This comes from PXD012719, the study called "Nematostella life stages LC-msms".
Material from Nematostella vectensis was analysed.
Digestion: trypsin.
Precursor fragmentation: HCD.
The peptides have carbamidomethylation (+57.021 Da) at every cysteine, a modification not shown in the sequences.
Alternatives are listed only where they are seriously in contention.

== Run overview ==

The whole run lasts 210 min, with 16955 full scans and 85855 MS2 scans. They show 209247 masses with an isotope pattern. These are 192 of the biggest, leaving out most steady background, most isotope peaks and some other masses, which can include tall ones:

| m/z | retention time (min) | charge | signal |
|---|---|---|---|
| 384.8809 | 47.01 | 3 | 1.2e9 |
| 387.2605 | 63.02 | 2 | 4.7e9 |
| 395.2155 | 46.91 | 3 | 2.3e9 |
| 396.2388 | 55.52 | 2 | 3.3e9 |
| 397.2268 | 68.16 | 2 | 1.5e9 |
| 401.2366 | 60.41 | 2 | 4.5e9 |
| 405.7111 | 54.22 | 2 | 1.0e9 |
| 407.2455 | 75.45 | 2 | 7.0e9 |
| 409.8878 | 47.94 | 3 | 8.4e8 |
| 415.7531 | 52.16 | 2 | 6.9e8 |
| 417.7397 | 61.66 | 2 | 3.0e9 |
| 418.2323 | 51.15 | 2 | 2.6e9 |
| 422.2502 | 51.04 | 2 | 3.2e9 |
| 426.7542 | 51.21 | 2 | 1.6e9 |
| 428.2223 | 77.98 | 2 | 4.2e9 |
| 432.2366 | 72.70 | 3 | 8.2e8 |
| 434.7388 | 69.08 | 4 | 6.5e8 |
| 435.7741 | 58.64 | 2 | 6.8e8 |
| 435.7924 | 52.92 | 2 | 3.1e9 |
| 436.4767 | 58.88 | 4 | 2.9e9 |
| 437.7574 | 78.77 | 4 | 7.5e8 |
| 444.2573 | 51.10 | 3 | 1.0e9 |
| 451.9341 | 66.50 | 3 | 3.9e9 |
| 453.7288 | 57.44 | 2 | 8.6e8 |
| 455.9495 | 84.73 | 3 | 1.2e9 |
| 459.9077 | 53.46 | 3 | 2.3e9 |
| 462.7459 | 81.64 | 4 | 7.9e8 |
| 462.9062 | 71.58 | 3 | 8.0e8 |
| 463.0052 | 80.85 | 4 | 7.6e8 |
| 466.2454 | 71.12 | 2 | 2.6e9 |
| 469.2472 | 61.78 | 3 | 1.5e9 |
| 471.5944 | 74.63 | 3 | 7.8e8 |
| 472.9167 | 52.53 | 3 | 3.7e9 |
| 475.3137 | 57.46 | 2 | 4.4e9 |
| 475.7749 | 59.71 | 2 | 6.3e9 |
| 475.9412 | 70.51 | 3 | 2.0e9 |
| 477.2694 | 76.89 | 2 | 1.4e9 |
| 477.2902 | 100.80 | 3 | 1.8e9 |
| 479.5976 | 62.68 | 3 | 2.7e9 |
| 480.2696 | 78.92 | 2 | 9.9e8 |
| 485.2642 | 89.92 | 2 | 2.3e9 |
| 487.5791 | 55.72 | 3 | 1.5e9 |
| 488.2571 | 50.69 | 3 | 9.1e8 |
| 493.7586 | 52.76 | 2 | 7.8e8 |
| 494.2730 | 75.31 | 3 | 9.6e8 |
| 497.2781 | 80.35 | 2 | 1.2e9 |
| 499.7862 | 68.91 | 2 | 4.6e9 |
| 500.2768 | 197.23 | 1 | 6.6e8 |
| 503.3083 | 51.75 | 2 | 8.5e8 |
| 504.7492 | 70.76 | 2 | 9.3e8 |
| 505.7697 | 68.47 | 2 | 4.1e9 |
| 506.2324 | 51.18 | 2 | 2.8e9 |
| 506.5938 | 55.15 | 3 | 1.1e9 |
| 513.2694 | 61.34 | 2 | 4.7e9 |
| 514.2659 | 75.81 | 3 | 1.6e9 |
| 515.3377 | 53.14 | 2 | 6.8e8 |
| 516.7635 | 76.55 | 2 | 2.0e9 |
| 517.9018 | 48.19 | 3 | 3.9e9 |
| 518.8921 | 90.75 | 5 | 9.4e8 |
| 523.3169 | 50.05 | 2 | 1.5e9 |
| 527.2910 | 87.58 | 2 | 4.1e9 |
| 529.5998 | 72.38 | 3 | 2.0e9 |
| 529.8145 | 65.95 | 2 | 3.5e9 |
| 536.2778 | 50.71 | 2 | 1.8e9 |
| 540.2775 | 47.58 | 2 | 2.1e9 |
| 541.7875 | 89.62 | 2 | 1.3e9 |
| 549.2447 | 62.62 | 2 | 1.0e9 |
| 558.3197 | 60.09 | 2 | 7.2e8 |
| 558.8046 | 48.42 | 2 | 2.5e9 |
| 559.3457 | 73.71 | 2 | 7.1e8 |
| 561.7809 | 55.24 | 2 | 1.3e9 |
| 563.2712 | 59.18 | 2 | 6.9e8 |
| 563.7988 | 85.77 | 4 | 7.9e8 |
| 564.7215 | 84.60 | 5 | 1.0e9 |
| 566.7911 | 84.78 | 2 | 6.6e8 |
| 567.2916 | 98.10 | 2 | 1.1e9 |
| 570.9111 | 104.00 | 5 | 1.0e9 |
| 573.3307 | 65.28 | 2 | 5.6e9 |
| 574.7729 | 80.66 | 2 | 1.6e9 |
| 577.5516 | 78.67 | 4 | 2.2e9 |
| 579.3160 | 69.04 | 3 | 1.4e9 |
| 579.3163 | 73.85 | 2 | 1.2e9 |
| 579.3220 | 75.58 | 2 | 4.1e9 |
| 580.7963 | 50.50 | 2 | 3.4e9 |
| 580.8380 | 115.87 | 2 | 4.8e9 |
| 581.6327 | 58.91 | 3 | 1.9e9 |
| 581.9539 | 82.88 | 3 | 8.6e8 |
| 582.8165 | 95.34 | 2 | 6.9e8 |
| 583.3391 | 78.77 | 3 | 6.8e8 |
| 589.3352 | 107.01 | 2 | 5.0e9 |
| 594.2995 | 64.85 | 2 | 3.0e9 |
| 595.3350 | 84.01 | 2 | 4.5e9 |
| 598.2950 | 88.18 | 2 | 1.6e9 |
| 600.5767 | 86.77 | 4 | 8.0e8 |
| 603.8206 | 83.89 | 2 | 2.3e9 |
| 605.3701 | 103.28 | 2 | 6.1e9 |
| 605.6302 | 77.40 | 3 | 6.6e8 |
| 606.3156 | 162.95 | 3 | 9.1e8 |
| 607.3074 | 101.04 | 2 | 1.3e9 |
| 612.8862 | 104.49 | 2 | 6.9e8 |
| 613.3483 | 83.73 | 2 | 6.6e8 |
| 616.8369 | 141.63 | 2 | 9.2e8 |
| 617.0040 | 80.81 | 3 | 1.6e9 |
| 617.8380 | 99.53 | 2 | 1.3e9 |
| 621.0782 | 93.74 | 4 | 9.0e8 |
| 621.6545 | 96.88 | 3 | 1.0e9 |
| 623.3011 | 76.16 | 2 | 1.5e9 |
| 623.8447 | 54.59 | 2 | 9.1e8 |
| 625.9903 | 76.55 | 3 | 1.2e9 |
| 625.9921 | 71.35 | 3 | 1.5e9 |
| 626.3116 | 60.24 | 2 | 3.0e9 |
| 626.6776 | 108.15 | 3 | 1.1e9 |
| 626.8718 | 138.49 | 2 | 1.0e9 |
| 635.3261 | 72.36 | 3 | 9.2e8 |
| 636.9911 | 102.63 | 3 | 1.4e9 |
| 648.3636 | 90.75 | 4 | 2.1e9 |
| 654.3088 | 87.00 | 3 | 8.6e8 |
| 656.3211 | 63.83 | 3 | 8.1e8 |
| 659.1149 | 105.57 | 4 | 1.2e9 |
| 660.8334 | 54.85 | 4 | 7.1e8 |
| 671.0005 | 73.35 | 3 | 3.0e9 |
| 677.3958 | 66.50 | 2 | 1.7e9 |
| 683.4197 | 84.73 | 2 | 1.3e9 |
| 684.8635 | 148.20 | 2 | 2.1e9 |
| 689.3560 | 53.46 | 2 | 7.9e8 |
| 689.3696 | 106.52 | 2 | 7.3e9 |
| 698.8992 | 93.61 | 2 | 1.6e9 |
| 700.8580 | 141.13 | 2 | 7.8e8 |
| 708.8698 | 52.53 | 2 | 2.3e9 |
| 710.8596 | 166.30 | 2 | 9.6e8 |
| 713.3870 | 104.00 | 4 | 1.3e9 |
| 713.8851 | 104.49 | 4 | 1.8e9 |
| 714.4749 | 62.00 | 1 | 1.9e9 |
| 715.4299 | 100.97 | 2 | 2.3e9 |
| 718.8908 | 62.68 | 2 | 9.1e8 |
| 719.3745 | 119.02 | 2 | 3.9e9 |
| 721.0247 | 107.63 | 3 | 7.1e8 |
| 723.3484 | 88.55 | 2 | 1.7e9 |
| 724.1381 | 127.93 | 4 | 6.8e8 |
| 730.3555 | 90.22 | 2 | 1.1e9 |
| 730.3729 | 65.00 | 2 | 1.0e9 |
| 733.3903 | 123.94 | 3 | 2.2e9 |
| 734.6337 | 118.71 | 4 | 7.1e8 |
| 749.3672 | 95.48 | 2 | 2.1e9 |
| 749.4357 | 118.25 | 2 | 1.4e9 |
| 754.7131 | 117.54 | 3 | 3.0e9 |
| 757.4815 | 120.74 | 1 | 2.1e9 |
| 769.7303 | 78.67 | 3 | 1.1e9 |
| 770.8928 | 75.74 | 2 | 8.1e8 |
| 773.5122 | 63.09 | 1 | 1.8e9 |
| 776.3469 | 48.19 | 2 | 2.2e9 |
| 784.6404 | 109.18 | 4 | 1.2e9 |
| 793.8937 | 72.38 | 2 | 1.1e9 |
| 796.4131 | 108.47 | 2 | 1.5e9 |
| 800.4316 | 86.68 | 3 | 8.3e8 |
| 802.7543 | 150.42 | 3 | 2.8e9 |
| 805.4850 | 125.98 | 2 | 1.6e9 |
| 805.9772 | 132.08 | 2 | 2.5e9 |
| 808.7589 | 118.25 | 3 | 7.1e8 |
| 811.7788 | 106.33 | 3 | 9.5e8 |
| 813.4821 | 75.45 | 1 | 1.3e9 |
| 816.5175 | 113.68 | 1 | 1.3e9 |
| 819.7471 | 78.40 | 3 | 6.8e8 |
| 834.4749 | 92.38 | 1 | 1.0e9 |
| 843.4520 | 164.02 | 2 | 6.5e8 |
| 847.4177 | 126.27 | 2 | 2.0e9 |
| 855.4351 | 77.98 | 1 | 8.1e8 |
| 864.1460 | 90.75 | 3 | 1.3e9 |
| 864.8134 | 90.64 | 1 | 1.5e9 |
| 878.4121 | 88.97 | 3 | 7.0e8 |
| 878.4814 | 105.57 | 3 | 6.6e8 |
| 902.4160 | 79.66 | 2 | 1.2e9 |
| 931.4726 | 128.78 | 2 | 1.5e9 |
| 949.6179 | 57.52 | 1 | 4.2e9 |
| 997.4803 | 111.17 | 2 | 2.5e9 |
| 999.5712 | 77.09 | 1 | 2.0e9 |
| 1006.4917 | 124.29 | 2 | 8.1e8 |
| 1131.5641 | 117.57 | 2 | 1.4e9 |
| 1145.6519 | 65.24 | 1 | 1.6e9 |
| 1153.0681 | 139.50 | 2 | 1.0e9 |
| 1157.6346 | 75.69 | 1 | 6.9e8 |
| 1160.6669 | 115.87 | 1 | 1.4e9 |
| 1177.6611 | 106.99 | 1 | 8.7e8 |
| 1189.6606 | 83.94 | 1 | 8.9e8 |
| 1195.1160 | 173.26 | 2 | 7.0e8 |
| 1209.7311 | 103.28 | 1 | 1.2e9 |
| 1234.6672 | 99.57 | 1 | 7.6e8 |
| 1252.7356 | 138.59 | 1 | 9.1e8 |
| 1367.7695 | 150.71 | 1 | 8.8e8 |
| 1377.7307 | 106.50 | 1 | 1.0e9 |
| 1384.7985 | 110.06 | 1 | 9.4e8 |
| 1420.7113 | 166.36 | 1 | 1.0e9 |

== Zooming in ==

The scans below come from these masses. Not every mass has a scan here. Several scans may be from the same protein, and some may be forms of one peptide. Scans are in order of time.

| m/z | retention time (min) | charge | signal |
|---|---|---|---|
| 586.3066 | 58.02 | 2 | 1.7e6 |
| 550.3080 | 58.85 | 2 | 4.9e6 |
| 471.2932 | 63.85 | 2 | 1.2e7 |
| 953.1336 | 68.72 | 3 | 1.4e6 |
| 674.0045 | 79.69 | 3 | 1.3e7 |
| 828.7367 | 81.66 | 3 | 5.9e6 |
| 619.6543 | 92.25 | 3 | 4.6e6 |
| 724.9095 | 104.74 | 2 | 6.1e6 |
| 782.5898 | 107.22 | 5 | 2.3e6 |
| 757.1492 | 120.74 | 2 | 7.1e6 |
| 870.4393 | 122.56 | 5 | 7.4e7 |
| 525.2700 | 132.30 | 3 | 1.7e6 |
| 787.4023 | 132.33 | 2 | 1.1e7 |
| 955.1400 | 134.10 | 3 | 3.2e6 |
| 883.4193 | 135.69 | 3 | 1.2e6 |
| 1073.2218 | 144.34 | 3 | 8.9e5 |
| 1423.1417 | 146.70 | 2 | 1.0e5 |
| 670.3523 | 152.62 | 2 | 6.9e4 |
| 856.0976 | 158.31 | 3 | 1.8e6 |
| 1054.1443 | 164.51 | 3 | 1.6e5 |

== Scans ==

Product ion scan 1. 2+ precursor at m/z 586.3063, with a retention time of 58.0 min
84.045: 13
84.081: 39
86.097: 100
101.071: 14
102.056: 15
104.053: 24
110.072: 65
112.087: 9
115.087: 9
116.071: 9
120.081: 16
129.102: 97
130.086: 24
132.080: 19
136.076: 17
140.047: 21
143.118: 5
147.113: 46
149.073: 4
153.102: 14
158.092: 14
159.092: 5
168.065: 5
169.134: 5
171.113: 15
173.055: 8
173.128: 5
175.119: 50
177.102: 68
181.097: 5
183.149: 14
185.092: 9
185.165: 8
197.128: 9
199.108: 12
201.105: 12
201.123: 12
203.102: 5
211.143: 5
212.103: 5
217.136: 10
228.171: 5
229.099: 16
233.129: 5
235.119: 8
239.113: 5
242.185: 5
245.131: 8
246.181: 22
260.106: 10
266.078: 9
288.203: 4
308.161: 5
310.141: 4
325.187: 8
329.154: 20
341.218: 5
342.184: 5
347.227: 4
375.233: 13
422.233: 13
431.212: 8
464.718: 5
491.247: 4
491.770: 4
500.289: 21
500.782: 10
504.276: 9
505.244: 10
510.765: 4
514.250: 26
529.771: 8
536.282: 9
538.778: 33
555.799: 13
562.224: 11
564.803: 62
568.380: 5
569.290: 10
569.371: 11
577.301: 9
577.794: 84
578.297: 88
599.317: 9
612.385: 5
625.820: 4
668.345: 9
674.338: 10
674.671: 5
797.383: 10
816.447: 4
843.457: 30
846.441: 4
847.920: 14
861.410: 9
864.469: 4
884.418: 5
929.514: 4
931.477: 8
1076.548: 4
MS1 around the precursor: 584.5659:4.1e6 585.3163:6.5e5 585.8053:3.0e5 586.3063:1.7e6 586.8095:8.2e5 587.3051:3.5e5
Matched peaks: 175.119 y1, 288.203 y2, 375.233 y3, 504.276 y4, 843.457 y7, 422.233 y7++, 500.289 y8++, 173.055 b1, 329.154 b2, 668.345 b5, 797.383 b6, 884.418 b7, 158.092 y1-NH3, 308.161 y5-H2O++, 491.770 y8-NH3++, 577.301 p-H2O++, 577.794 p-NH3++, 84.045 imm. E-H2O, 86.097 imm. L/I, 102.056 imm. E, 112.087 imm. R-NH3, 578.297 p-NH3++ M+1
Peptide candidates:
1) (carb)-ERPIEESLR (about even, 60%)
Protein: Probable glutamine--tRNA ligase (NEMVEDRAFT_v1g167786, A7S8N2), if the peptide is right

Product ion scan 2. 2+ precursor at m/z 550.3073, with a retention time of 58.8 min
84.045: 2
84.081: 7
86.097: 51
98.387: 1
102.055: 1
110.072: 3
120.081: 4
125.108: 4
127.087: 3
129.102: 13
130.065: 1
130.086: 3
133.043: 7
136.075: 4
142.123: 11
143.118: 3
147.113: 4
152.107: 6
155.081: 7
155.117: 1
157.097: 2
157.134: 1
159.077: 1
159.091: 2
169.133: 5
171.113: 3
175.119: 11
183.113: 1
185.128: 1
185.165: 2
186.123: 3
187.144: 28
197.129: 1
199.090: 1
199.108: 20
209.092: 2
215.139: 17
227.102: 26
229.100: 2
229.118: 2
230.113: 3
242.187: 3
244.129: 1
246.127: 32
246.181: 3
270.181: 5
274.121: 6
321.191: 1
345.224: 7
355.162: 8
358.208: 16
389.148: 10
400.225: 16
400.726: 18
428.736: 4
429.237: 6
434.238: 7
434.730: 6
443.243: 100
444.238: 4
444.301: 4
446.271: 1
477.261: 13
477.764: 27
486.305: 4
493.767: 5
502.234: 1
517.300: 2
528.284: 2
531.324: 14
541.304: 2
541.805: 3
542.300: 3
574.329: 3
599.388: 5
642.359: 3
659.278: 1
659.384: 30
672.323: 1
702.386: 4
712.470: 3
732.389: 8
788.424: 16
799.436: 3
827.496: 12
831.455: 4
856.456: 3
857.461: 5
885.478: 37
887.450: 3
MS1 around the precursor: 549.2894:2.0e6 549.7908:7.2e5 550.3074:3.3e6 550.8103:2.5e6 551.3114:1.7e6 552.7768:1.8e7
Matched peaks: 175.119 y1, 345.224 y3, 531.324 y5, 659.384 y6, 788.424 y7, 885.478 y8, 443.243 y8++, 493.767 y9++, 215.139 b2, 642.359 y6-NH3, 321.191 y6-H2O++, 434.238 y8-H2O++, 434.730 y8-NH3++, 197.129 b2-H2O, 187.144 a2, 541.304 p-H2O++, 129.102 internal-VG-CO, 143.118 internal-GL-CO, 157.097 internal-VG, 171.113 internal-GL, 199.108 internal-TP, 209.092 internal-PE-H2O, 227.102 internal-PE, 244.129 internal-SVG, 270.181 internal-VGL, 355.162 internal-PEQ, 84.045 imm. E-H2O, 86.097 imm. L/I, 102.055 imm. E, 541.805 p-H2O++ M+1
Peptide candidates:
1) LTPEQSVGLR (almost certain, 99%)
Protein: Probable glutamine--tRNA ligase (NEMVEDRAFT_v1g167786, A7S8N2)

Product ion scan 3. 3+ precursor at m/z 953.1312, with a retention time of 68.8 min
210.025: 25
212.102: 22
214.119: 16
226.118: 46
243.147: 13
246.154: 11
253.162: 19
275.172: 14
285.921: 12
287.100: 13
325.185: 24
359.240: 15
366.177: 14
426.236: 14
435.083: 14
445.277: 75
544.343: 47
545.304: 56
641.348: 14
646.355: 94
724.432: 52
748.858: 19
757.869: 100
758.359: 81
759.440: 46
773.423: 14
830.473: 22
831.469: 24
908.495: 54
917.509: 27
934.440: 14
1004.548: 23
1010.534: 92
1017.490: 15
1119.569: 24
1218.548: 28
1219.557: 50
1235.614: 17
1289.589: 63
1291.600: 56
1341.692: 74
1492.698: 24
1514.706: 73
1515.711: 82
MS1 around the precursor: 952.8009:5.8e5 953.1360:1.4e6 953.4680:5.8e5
Matched peaks: 246.154 y2, 359.240 y3, 545.304 y5, 646.355 y6, 759.440 y7, 830.473 y8, 917.509 y9, 1004.548 y10, 1119.569 y11, 1291.600 y13, 1492.698 y15, 214.119 b3, 641.348 b7, 908.495 b10, 287.100 internal-NGD, 831.469 y8 M+1
Peptide candidates:
1) GGVANNKPAVVNGDASNGDDSSALTGEIAR as its M+1 isotope (more likely than not, 80%)
2) GGVANNKPAVVN(deam)GDASNGDDSSALTGEIAR (less likely, 5%)
Protein: Probable glutamine--tRNA ligase (NEMVEDRAFT_v1g167786, A7S8N2)

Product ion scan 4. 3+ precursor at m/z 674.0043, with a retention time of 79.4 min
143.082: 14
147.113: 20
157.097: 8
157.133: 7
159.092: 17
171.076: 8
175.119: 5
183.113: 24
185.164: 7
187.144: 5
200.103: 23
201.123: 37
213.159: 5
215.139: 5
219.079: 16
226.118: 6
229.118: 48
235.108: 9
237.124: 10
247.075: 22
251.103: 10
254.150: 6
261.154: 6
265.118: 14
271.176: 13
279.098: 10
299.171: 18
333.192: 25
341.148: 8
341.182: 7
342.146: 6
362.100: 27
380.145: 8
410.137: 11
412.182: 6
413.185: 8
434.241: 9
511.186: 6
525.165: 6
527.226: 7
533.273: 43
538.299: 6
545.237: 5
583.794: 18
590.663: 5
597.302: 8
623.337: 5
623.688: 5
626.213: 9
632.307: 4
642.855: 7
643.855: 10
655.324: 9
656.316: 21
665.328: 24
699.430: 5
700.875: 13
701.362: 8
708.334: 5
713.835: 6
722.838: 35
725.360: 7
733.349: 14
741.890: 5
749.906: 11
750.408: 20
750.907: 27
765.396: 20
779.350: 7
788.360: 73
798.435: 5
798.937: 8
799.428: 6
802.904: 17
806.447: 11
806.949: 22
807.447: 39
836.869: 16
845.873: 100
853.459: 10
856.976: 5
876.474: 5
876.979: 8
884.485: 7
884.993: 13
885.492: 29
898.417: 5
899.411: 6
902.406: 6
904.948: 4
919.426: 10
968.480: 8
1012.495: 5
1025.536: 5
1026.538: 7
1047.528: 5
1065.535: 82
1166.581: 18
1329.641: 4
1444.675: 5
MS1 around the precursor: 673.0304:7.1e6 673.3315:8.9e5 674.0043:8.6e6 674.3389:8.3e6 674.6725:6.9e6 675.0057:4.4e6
Matched peaks: nothing assigned
Peptide candidates: unknown

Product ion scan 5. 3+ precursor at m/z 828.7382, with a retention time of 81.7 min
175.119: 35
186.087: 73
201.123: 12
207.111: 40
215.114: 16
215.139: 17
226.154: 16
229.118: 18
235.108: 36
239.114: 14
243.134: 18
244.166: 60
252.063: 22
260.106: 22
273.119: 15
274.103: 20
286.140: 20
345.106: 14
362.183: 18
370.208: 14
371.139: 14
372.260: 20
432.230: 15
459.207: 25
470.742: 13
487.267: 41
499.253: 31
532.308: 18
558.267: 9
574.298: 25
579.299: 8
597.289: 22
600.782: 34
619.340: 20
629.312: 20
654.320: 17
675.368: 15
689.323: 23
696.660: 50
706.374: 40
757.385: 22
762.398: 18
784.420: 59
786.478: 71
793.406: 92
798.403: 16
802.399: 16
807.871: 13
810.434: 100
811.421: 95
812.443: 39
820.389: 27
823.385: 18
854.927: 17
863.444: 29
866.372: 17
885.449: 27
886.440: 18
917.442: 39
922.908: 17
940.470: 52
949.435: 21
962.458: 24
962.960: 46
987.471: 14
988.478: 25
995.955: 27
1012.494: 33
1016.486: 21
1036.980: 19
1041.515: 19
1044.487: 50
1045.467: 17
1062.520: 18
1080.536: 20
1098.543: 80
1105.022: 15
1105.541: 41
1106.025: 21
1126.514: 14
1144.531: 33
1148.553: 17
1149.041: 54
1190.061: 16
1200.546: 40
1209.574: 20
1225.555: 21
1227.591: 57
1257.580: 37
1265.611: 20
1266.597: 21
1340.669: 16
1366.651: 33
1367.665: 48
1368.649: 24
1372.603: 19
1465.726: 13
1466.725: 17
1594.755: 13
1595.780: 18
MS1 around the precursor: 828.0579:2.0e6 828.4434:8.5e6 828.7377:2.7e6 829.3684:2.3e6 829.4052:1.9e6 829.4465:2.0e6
Matched peaks: 244.166 y2, 372.260 y3, 675.368 y6, 762.398 y7, 863.444 y8, 432.230 y8++, 1265.611 y11, 1366.651 y12, 1465.726 y13, 1594.755 y14, 962.458 y17++, 1105.022 y20++, 1148.553 y21++, 186.087 b2, 273.119 b3, 226.154 y2-H2O, 962.960 y17++ M+1, 1367.665 y12 M+1, 1466.725 y13 M+1
Peptide candidates:
1) NASGEVSELEVTCELTSSTDKPK as its M+3 isotope (highly likely, 90%)
Protein: Probable glutamine--tRNA ligase (NEMVEDRAFT_v1g167786, A7S8N2)

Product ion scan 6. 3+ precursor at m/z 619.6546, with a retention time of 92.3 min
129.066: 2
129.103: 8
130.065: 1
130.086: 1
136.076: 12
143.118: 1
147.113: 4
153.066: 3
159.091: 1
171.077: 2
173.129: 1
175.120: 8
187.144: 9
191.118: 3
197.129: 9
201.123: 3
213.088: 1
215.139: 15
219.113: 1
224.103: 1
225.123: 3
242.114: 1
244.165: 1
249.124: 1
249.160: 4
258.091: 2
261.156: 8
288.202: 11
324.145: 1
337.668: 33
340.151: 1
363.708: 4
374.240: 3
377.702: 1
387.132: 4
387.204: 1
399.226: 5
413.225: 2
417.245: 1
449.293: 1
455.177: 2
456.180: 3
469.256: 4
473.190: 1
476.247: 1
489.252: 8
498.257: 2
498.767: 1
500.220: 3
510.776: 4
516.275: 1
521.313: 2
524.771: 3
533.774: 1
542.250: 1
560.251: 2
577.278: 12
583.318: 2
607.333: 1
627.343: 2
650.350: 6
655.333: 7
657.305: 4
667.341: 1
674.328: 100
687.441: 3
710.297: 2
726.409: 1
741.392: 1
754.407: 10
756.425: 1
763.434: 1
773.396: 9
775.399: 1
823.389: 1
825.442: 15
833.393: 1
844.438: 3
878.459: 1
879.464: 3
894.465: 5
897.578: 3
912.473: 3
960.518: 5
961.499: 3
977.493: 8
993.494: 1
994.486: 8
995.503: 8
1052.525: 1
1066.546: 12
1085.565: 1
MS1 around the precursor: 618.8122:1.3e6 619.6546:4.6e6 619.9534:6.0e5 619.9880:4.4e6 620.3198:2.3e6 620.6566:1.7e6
Matched peaks: 175.120 y1, 288.202 y2, 417.245 y3, 577.278 y4, 674.328 y5, 337.668 y5++, 773.396 y6, 387.204 y6++, 844.438 y7, 219.113 b2, 469.256 b4, 655.333 b5, 754.407 b6, 377.702 b6++, 825.442 b7, 413.225 b7++, 912.473 b8, 560.251 y4-NH3, 657.305 y5-NH3, 894.465 b8-H2O, 995.503 b9-H2O, 498.257 b9-H2O++, 1066.546 b10-H2O, 533.774 b10-H2O++, 583.318 b11-H2O++, 191.118 a2, 627.343 a5, 726.409 a6, 197.129 internal-VP, 258.091 internal-PC, 324.145 internal-HW, 387.132 internal-PCE, 500.220 internal-PCEI, 159.091 imm. W
Peptide candidates:
1) AFIHWVASTAVPCEIR (almost certain, 99%)
Protein: Probable glutamine--tRNA ligase (NEMVEDRAFT_v1g167786, A7S8N2)

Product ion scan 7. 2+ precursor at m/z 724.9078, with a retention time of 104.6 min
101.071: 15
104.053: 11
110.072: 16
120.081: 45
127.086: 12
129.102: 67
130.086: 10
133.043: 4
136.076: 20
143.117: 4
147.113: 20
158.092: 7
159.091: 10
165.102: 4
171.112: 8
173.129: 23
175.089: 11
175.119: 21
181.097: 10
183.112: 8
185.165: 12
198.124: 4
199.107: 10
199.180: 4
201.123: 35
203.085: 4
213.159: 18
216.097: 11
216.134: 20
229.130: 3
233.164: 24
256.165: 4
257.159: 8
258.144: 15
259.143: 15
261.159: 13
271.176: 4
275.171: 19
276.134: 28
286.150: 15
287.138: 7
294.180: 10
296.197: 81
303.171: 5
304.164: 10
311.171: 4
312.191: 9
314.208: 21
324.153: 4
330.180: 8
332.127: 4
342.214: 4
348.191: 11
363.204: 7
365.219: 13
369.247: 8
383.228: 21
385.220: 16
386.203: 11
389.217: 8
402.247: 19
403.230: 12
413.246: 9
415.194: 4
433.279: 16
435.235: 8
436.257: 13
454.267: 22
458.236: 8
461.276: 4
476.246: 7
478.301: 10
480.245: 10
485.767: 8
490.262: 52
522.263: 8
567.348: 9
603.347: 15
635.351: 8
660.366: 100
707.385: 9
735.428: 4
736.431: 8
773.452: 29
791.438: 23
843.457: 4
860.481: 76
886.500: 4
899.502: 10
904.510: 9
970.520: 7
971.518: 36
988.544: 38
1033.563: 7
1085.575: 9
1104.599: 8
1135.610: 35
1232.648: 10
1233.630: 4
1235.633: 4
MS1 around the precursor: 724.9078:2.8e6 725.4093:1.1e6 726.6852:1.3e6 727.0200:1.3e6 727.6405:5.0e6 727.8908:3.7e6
Matched peaks: 147.113 y1, 275.171 y2, 403.230 y3, 490.262 y4, 603.347 y5, 660.366 y6, 773.452 y7, 860.481 y8, 988.544 y9, 1135.610 y10, 201.123 b2, 314.208 b3, 461.276 b4, 129.102 y1-H2O, 130.086 y1-NH3, 257.159 y2-H2O, 258.144 y2-NH3, 385.220 y3-H2O, 386.203 y3-NH3, 843.457 y8-NH3, 971.518 y9-NH3, 485.767 y9-H2O++, 183.112 b2-H2O, 296.197 b3-H2O, 173.129 a2, 433.279 a4, 143.117 internal-IG-CO, 171.112 internal-IG, 216.097 internal-QS, 233.164 internal-LF-CO, 261.159 internal-LF, 276.134 internal-FQ, 330.180 internal-SLF-H2O, 348.191 internal-SLF, 389.217 internal-LFQ, 476.246 internal-SLFQ, 101.071 imm. Q, 120.081 imm. F
Peptide candidates:
1) LSLFQSIGLSQQK (almost certain, 99%)
Protein: Probable glutamine--tRNA ligase (NEMVEDRAFT_v1g167786, A7S8N2)

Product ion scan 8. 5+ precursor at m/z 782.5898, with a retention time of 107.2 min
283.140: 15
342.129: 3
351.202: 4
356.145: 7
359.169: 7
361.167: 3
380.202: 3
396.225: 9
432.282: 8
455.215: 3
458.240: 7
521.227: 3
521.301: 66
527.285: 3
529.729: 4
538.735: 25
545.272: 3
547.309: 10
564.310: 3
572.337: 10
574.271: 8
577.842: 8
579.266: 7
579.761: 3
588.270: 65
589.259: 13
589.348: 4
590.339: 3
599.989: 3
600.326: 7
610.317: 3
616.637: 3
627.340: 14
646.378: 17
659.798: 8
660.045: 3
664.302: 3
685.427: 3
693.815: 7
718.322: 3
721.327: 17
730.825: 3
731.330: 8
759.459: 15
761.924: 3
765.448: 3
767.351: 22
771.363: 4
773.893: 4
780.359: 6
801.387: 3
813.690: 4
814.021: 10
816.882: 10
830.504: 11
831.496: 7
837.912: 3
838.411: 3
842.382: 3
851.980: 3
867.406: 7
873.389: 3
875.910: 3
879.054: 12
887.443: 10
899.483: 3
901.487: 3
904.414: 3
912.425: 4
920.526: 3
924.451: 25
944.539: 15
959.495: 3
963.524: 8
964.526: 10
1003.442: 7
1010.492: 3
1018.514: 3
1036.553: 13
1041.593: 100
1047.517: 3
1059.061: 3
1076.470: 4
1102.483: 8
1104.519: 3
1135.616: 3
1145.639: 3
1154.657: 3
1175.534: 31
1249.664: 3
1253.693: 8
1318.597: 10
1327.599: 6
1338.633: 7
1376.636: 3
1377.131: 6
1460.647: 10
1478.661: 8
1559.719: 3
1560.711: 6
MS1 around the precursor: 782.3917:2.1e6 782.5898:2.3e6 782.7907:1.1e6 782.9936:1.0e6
Matched peaks: 432.282 y4, 547.309 y5, 646.378 y6, 759.459 y7, 830.504 y8, 944.539 y9, 1041.593 y10, 521.301 y10++, 577.842 y11++, 1036.553 y19++, 380.202 b3, 721.327 b6, 361.167 b6++, 1076.470 b9, 538.735 b9++, 1175.534 b10, 588.270 b10++, 693.815 b13++, 767.351 b14++, 816.882 b15++, 813.690 b22+++, 1376.636 b25++, 529.729 b9-H2O++, 579.266 b10-H2O++, 579.761 b10-NH3++, 1318.597 b24-NH3++, 283.140 internal-PNA, 342.129 internal-PED, 356.145 internal-PEE, 359.169 internal-PGGF, 396.225 internal-IPNA, 455.215 internal-PEEV, 458.240 internal-PGGFV, 545.272 internal-PGGFVS, 610.317 internal-PNALVD, 814.021 b22+++ M+1, 1377.131 b25++ M+1
Peptide candidates:
1) HKNPEDPEEVPGGFVSDCNKDSLTVIPNALVDITAK as its M+3 isotope (more likely than not, 70%)
2) HKNPEDPEEVPGGFVSDCN(deam)KDSLTVIPNALVDITAK as its M+2 isotope (less likely, 20%)
Protein: Probable glutamine--tRNA ligase (NEMVEDRAFT_v1g167786, A7S8N2)

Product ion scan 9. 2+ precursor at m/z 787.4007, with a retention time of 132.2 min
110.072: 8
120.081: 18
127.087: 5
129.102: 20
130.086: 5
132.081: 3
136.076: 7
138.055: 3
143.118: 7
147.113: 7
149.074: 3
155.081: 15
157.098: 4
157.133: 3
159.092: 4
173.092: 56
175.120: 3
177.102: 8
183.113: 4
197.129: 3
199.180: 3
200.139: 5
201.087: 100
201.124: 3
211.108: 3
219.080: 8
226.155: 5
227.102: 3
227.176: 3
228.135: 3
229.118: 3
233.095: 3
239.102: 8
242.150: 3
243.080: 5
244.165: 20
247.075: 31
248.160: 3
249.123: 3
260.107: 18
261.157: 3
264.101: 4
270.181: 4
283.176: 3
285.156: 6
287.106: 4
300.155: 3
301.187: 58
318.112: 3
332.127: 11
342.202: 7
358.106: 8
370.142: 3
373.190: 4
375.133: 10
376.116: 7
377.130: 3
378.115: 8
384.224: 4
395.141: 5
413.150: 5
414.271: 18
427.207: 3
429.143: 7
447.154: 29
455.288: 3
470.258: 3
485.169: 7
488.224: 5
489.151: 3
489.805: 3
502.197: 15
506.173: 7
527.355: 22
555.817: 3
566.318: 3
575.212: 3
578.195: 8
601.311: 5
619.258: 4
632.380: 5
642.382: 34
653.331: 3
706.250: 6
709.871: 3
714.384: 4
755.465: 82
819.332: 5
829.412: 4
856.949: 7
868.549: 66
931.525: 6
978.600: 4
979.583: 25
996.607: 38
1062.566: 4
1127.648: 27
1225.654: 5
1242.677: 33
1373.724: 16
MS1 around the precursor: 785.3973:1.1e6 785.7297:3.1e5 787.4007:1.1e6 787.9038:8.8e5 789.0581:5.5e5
Matched peaks: 147.113 y1, 244.165 y2, 301.187 y3, 414.271 y4, 527.355 y5, 642.382 y6, 755.465 y7, 868.549 y8, 996.607 y9, 1127.648 y10, 1242.677 y11, 1373.724 y12, 201.087 b2, 332.127 b3, 447.154 b4, 578.195 b5, 706.250 b6, 819.332 b7, 129.102 y1-H2O, 130.086 y1-NH3, 226.155 y2-H2O, 283.176 y3-H2O, 978.600 y9-H2O, 979.583 y9-NH3, 489.805 y9-H2O++, 555.817 y10-NH3++, 1225.654 y11-NH3, 429.143 b4-H2O, 173.092 a2, 127.087 internal-GP-CO, 155.081 internal-GP, 199.180 internal-IL-CO, 201.124 internal-LD-CO, 219.080 internal-MD-CO, 227.176 internal-IL, 229.118 internal-LD, 242.150 internal-QI, 247.075 internal-MD, 260.107 internal-MQ, 342.202 internal-ILD, 358.106 internal-EMD-H2O, 373.190 internal-MQI, 375.133 internal-DMQ, 376.116 internal-EMD, 378.115 internal-MDM, 455.288 internal-ILDL, 470.258 internal-QILD, 506.173 internal-MDMQ
Peptide candidates:
1) AEMDMQILDLLGPK (almost certain, 99%)
Protein: Probable glutamine--tRNA ligase (NEMVEDRAFT_v1g167786, A7S8N2)

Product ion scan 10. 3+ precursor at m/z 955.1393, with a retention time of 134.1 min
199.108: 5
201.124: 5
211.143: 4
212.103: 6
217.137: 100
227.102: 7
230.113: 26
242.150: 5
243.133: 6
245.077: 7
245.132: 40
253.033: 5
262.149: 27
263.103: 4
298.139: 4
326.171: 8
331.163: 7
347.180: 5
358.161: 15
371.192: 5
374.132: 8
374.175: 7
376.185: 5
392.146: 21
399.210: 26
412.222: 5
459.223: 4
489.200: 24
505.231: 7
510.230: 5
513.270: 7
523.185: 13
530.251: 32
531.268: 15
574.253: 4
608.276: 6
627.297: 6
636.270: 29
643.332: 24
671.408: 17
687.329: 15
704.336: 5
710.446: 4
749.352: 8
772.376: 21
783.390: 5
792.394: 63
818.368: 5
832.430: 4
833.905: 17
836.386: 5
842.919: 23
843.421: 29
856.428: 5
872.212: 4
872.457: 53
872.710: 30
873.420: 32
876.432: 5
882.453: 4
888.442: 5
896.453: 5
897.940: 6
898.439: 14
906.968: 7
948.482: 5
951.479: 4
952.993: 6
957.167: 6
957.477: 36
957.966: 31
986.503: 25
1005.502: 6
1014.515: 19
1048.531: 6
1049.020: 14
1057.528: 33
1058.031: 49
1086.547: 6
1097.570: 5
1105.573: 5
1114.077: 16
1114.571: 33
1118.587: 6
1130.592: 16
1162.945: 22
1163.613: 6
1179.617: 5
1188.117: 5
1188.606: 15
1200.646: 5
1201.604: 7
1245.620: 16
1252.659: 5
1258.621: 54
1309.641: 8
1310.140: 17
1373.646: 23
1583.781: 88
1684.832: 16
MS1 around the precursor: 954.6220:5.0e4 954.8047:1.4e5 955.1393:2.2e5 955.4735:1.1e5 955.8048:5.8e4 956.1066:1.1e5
Matched peaks: nothing assigned
Peptide candidates: unidentified

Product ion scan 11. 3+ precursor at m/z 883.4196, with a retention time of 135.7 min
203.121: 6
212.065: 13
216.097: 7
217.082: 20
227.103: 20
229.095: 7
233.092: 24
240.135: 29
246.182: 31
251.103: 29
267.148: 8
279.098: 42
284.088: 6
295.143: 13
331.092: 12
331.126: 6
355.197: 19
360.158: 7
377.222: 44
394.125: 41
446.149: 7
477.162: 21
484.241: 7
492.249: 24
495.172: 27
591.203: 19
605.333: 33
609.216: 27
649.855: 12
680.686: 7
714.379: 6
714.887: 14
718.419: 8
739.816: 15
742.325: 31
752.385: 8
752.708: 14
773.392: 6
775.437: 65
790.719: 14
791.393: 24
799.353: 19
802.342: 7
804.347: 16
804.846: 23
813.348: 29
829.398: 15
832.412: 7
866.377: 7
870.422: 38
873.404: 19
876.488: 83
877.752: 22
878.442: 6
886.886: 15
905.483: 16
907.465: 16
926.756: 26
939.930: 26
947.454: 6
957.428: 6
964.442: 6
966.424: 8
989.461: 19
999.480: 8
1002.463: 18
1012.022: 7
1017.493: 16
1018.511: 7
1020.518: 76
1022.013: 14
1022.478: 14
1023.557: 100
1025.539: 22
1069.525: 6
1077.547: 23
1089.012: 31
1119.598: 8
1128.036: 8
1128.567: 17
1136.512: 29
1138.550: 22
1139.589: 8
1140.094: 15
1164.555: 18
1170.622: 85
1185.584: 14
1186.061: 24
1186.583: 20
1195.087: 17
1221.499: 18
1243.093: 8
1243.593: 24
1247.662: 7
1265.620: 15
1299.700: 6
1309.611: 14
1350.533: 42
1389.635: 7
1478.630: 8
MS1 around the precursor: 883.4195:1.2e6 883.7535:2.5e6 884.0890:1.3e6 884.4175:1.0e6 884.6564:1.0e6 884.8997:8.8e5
Matched peaks: 246.182 y2, 377.222 y3, 492.249 y4, 605.333 y5, 718.419 y6, 775.437 y7, 876.488 y8, 1023.557 y9, 1170.622 y10, 649.855 y11++, 714.379 y12++, 907.465 y15++, 1020.518 y17++, 1077.547 y18++, 752.385 y19+++, 1185.584 y20++, 790.719 y20+++, 1243.093 y21++, 279.098 b2, 394.125 b3, 495.172 b4, 609.216 b5, 1221.499 b10, 1350.533 b11, 1478.630 b12, 739.816 b12++, 813.348 b13++, 886.886 b14++, 1136.512 b19++, 1012.022 y17-NH3++, 477.162 b4-H2O, 591.203 b5-H2O, 804.347 b13-H2O++, 804.846 b13-NH3++, 251.103 a2, 877.752 p-NH3+++, 216.097 internal-TN, 217.082 internal-DT, 227.103 internal-PE, 267.148 internal-FF-CO, 295.143 internal-FF, 331.126 internal-DTN, 355.197 internal-PEK, 360.158 internal-LDM, 446.149 internal-DDTN, 484.241 internal-PEKE, 742.325 internal-PEKEEE
Peptide candidates:
1) YDDTNPEKEEEKFFTGILDMVK (almost certain, 99%)
Protein: Probable glutamine--tRNA ligase (NEMVEDRAFT_v1g167786, A7S8N2)

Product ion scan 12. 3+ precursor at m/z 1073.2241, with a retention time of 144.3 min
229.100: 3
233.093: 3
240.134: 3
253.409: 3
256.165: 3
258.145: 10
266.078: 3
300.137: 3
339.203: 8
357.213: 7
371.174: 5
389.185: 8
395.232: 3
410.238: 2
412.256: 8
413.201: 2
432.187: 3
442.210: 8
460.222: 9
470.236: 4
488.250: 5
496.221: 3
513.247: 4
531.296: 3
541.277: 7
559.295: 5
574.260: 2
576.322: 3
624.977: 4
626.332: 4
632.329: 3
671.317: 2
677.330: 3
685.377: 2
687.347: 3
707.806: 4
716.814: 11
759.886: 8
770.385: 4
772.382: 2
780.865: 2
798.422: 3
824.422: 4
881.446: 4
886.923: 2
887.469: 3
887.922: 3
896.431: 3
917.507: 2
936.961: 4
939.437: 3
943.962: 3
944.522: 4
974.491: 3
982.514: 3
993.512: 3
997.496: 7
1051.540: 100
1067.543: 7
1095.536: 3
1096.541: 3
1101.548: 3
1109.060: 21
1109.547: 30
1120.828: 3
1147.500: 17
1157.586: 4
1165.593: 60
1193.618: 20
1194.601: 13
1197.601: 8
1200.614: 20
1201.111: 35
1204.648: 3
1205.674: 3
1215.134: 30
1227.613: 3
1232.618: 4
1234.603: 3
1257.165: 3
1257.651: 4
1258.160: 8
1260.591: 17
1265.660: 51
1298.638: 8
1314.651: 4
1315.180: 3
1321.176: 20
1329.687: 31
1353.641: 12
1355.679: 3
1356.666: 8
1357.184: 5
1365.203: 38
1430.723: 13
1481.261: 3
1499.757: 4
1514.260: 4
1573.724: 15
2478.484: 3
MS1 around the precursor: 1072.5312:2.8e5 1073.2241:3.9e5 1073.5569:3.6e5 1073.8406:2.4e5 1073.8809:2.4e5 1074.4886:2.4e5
Matched peaks: 917.507 y8, 759.886 y13++, 824.422 y14++, 1051.540 y18++, 1109.060 y19++, 1165.593 y20++, 1215.134 y21++, 1265.660 y22++, 1329.687 y23++, 1365.203 y24++, 1430.723 y25++, 1481.261 y26++, 256.165 b3, 357.213 b4, 488.250 b5, 559.295 b6, 687.347 b7, 887.469 b9, 1257.165 y22-NH3++, 1321.176 y23-NH3++, 1356.666 y24-NH3++, 339.203 b4-H2O, 470.236 b5-H2O, 541.277 b6-H2O, 770.385 b8-H2O, 1194.601 b12-H2O, 531.296 a6, 240.134 internal-GVT-H2O, 258.145 internal-GVT, 389.185 internal-GVTM
Peptide candidates:
1) VGVTMAQTVIDPLMLEACVRDELNLTATR as its M+1 isotope (highly likely, 90%)
Protein: Probable glutamine--tRNA ligase (NEMVEDRAFT_v1g167786, A7S8N2)

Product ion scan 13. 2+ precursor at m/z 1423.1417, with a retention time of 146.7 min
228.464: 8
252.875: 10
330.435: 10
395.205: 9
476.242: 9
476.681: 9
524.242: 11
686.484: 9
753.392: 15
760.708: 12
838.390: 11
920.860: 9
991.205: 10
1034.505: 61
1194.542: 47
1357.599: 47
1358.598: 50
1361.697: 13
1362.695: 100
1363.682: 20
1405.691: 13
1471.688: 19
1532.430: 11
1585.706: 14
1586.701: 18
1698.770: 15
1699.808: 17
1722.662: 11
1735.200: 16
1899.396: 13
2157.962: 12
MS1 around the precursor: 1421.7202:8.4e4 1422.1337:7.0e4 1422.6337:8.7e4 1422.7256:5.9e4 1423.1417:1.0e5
Matched peaks: 395.205 y3, 524.242 y4, 838.390 y6, 1034.505 y8, 1194.542 y9, 1357.599 y10, 1585.706 y12, 1698.770 y13, 1358.598 y10 M+1, 1586.701 y12 M+1
Peptide candidates:
1) SSYYWLCNALDIYCPVQWEYGR as its M+2 isotope (highly likely, 85%)
2) SSYYWLCN(deam)ALDIYCPVQWEYGR as its M+1 isotope (less likely, 5%)
Protein: Probable glutamine--tRNA ligase (NEMVEDRAFT_v1g167786, A7S8N2)

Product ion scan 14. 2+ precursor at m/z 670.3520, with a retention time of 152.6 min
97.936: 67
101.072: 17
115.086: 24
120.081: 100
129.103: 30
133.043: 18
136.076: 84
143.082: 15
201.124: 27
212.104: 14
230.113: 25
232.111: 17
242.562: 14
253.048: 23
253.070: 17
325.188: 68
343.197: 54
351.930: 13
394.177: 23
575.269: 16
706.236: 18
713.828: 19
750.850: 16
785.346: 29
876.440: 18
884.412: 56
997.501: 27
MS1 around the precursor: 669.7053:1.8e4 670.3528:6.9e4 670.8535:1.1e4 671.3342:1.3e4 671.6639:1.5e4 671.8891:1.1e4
Matched peaks: 394.177 y3, 785.346 y6, 884.412 y7, 997.501 y8, 143.082 b1, 230.113 b2, 343.197 b3, 129.103 y1-H2O, 212.104 b2-H2O, 325.188 b3-H2O, 115.086 a1, 201.124 internal-SL, 133.043 imm. C(cam), 136.076 imm. Y
Peptide candidates:
1) (carb)-VSLLVDYICSK (highly likely, 85%)
Protein: Probable glutamine--tRNA ligase (NEMVEDRAFT_v1g167786, A7S8N2)

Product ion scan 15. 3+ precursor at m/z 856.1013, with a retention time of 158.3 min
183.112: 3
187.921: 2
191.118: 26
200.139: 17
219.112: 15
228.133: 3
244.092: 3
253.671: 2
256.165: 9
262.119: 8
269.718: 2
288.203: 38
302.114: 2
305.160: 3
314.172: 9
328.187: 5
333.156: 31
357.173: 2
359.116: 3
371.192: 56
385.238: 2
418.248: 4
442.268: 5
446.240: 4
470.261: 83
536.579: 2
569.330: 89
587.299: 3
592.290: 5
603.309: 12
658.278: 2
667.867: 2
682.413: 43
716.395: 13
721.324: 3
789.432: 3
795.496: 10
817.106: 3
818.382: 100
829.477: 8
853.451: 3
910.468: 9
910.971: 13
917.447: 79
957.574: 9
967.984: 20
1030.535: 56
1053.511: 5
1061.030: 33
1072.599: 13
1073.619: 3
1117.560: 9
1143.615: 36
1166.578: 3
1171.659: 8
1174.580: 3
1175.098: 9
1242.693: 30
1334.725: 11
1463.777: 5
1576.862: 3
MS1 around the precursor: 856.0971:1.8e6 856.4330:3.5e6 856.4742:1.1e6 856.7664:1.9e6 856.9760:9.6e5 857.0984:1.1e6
Matched peaks: 288.203 y2, 603.309 y5, 716.395 y6, 829.477 y7, 957.574 y8, 1072.599 y9, 1171.659 y10, 1334.725 y11, 667.867 y11++, 1463.777 y12, 1576.862 y13, 853.451 y14++, 910.468 y15++, 967.984 y16++, 1061.030 y17++, 1117.560 y18++, 1174.580 y19++, 219.112 b2, 333.156 b3, 446.240 b4, 917.447 b15-NH3++, 191.118 a2, 305.160 a3, 314.172 internal-LAE, 910.971 y15++ M+1
Peptide candidates:
1) AFNLWDNELEYVDKLLAEDLR (almost certain, 99%)
Protein: Protein farnesyltransferase/geranylgeranyltransferase type-1 subunit alpha (NEMVEDRAFT_v1g158576, A7RH36)

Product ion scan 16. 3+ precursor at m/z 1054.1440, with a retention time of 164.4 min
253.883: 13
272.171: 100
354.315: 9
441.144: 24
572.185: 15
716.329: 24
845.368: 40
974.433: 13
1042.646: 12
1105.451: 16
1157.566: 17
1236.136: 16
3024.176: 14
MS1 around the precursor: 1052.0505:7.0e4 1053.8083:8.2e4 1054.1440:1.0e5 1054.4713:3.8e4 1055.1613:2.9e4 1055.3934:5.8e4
Matched peaks: 272.171 y2, 716.329 y6, 845.368 y7, 1105.451 y9
Peptide candidates:
1) GIDSPYLMATLIDIYEEEMEENNSEPR as its M+2 isotope (about even, 60%)
Protein: Protein farnesyltransferase/geranylgeranyltransferase type-1 subunit alpha (NEMVEDRAFT_v1g158576, A7RH36), if the peptide is right

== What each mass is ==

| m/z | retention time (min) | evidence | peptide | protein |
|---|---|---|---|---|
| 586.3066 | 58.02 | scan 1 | (carb)-ERPIEESLR (uncertain) | Probable glutamine--tRNA ligase (A7S8N2), if the peptide is right |
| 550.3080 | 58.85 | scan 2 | LTPEQSVGLR | Probable glutamine--tRNA ligase (A7S8N2) |
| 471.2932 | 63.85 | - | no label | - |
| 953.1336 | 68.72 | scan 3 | GGVANNKPAVVNGDASNGDDSSALTGEIAR as its M+1 isotope (uncertain) | Probable glutamine--tRNA ligase (A7S8N2) |
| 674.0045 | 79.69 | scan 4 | no label | - |
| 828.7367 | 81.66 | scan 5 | NASGEVSELEVTCELTSSTDKPK as its M+3 isotope | Probable glutamine--tRNA ligase (A7S8N2) |
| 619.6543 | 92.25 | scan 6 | AFIHWVASTAVPCEIR | Probable glutamine--tRNA ligase (A7S8N2) |
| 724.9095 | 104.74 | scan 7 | LSLFQSIGLSQQK | Probable glutamine--tRNA ligase (A7S8N2) |
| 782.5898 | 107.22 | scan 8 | HKNPEDPEEVPGGFVSDCNKDSLTVIPNALVDITAK as its M+3 isotope (uncertain) | Probable glutamine--tRNA ligase (A7S8N2) |
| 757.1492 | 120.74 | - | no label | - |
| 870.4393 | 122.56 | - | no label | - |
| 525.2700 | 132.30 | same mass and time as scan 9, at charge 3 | AEMDMQILDLLGPK | Probable glutamine--tRNA ligase (A7S8N2) |
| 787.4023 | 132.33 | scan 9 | AEMDMQILDLLGPK | Probable glutamine--tRNA ligase (A7S8N2) |
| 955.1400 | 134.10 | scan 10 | no label | - |
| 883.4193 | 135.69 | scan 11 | YDDTNPEKEEEKFFTGILDMVK | Probable glutamine--tRNA ligase (A7S8N2) |
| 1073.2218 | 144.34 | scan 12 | VGVTMAQTVIDPLMLEACVRDELNLTATR as its M+1 isotope | Probable glutamine--tRNA ligase (A7S8N2) |
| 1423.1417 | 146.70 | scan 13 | SSYYWLCNALDIYCPVQWEYGR as its M+2 isotope | Probable glutamine--tRNA ligase (A7S8N2) |
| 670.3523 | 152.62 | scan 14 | (carb)-VSLLVDYICSK | Probable glutamine--tRNA ligase (A7S8N2) |
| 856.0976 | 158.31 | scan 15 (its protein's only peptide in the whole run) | AFNLWDNELEYVDKLLAEDLR | Protein farnesyltransferase/geranylgeranyltransferase type-1 subunit alpha (A7RH36) (rests on one peptide) |
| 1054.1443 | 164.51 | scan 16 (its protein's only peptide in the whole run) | GIDSPYLMATLIDIYEEEMEENNSEPR as its M+2 isotope (uncertain) | Protein farnesyltransferase/geranylgeranyltransferase type-1 subunit alpha (A7RH36), if the peptide is right (rests on one peptide) |

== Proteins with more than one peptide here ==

- Scans 2, 3, 5, 6, 7, 8, 9, 11, 12, 13 and 14: 11 peptides of Probable glutamine--tRNA ligase (NEMVEDRAFT_v1g167786, A7S8N2). These scans cover residues 5-17, 66-76, 165-178, 201-230, 302-323, 465-486, 539-567, 630-639, 653-691 and 699-734 of its 776 residues. Scan 1 may belong here too.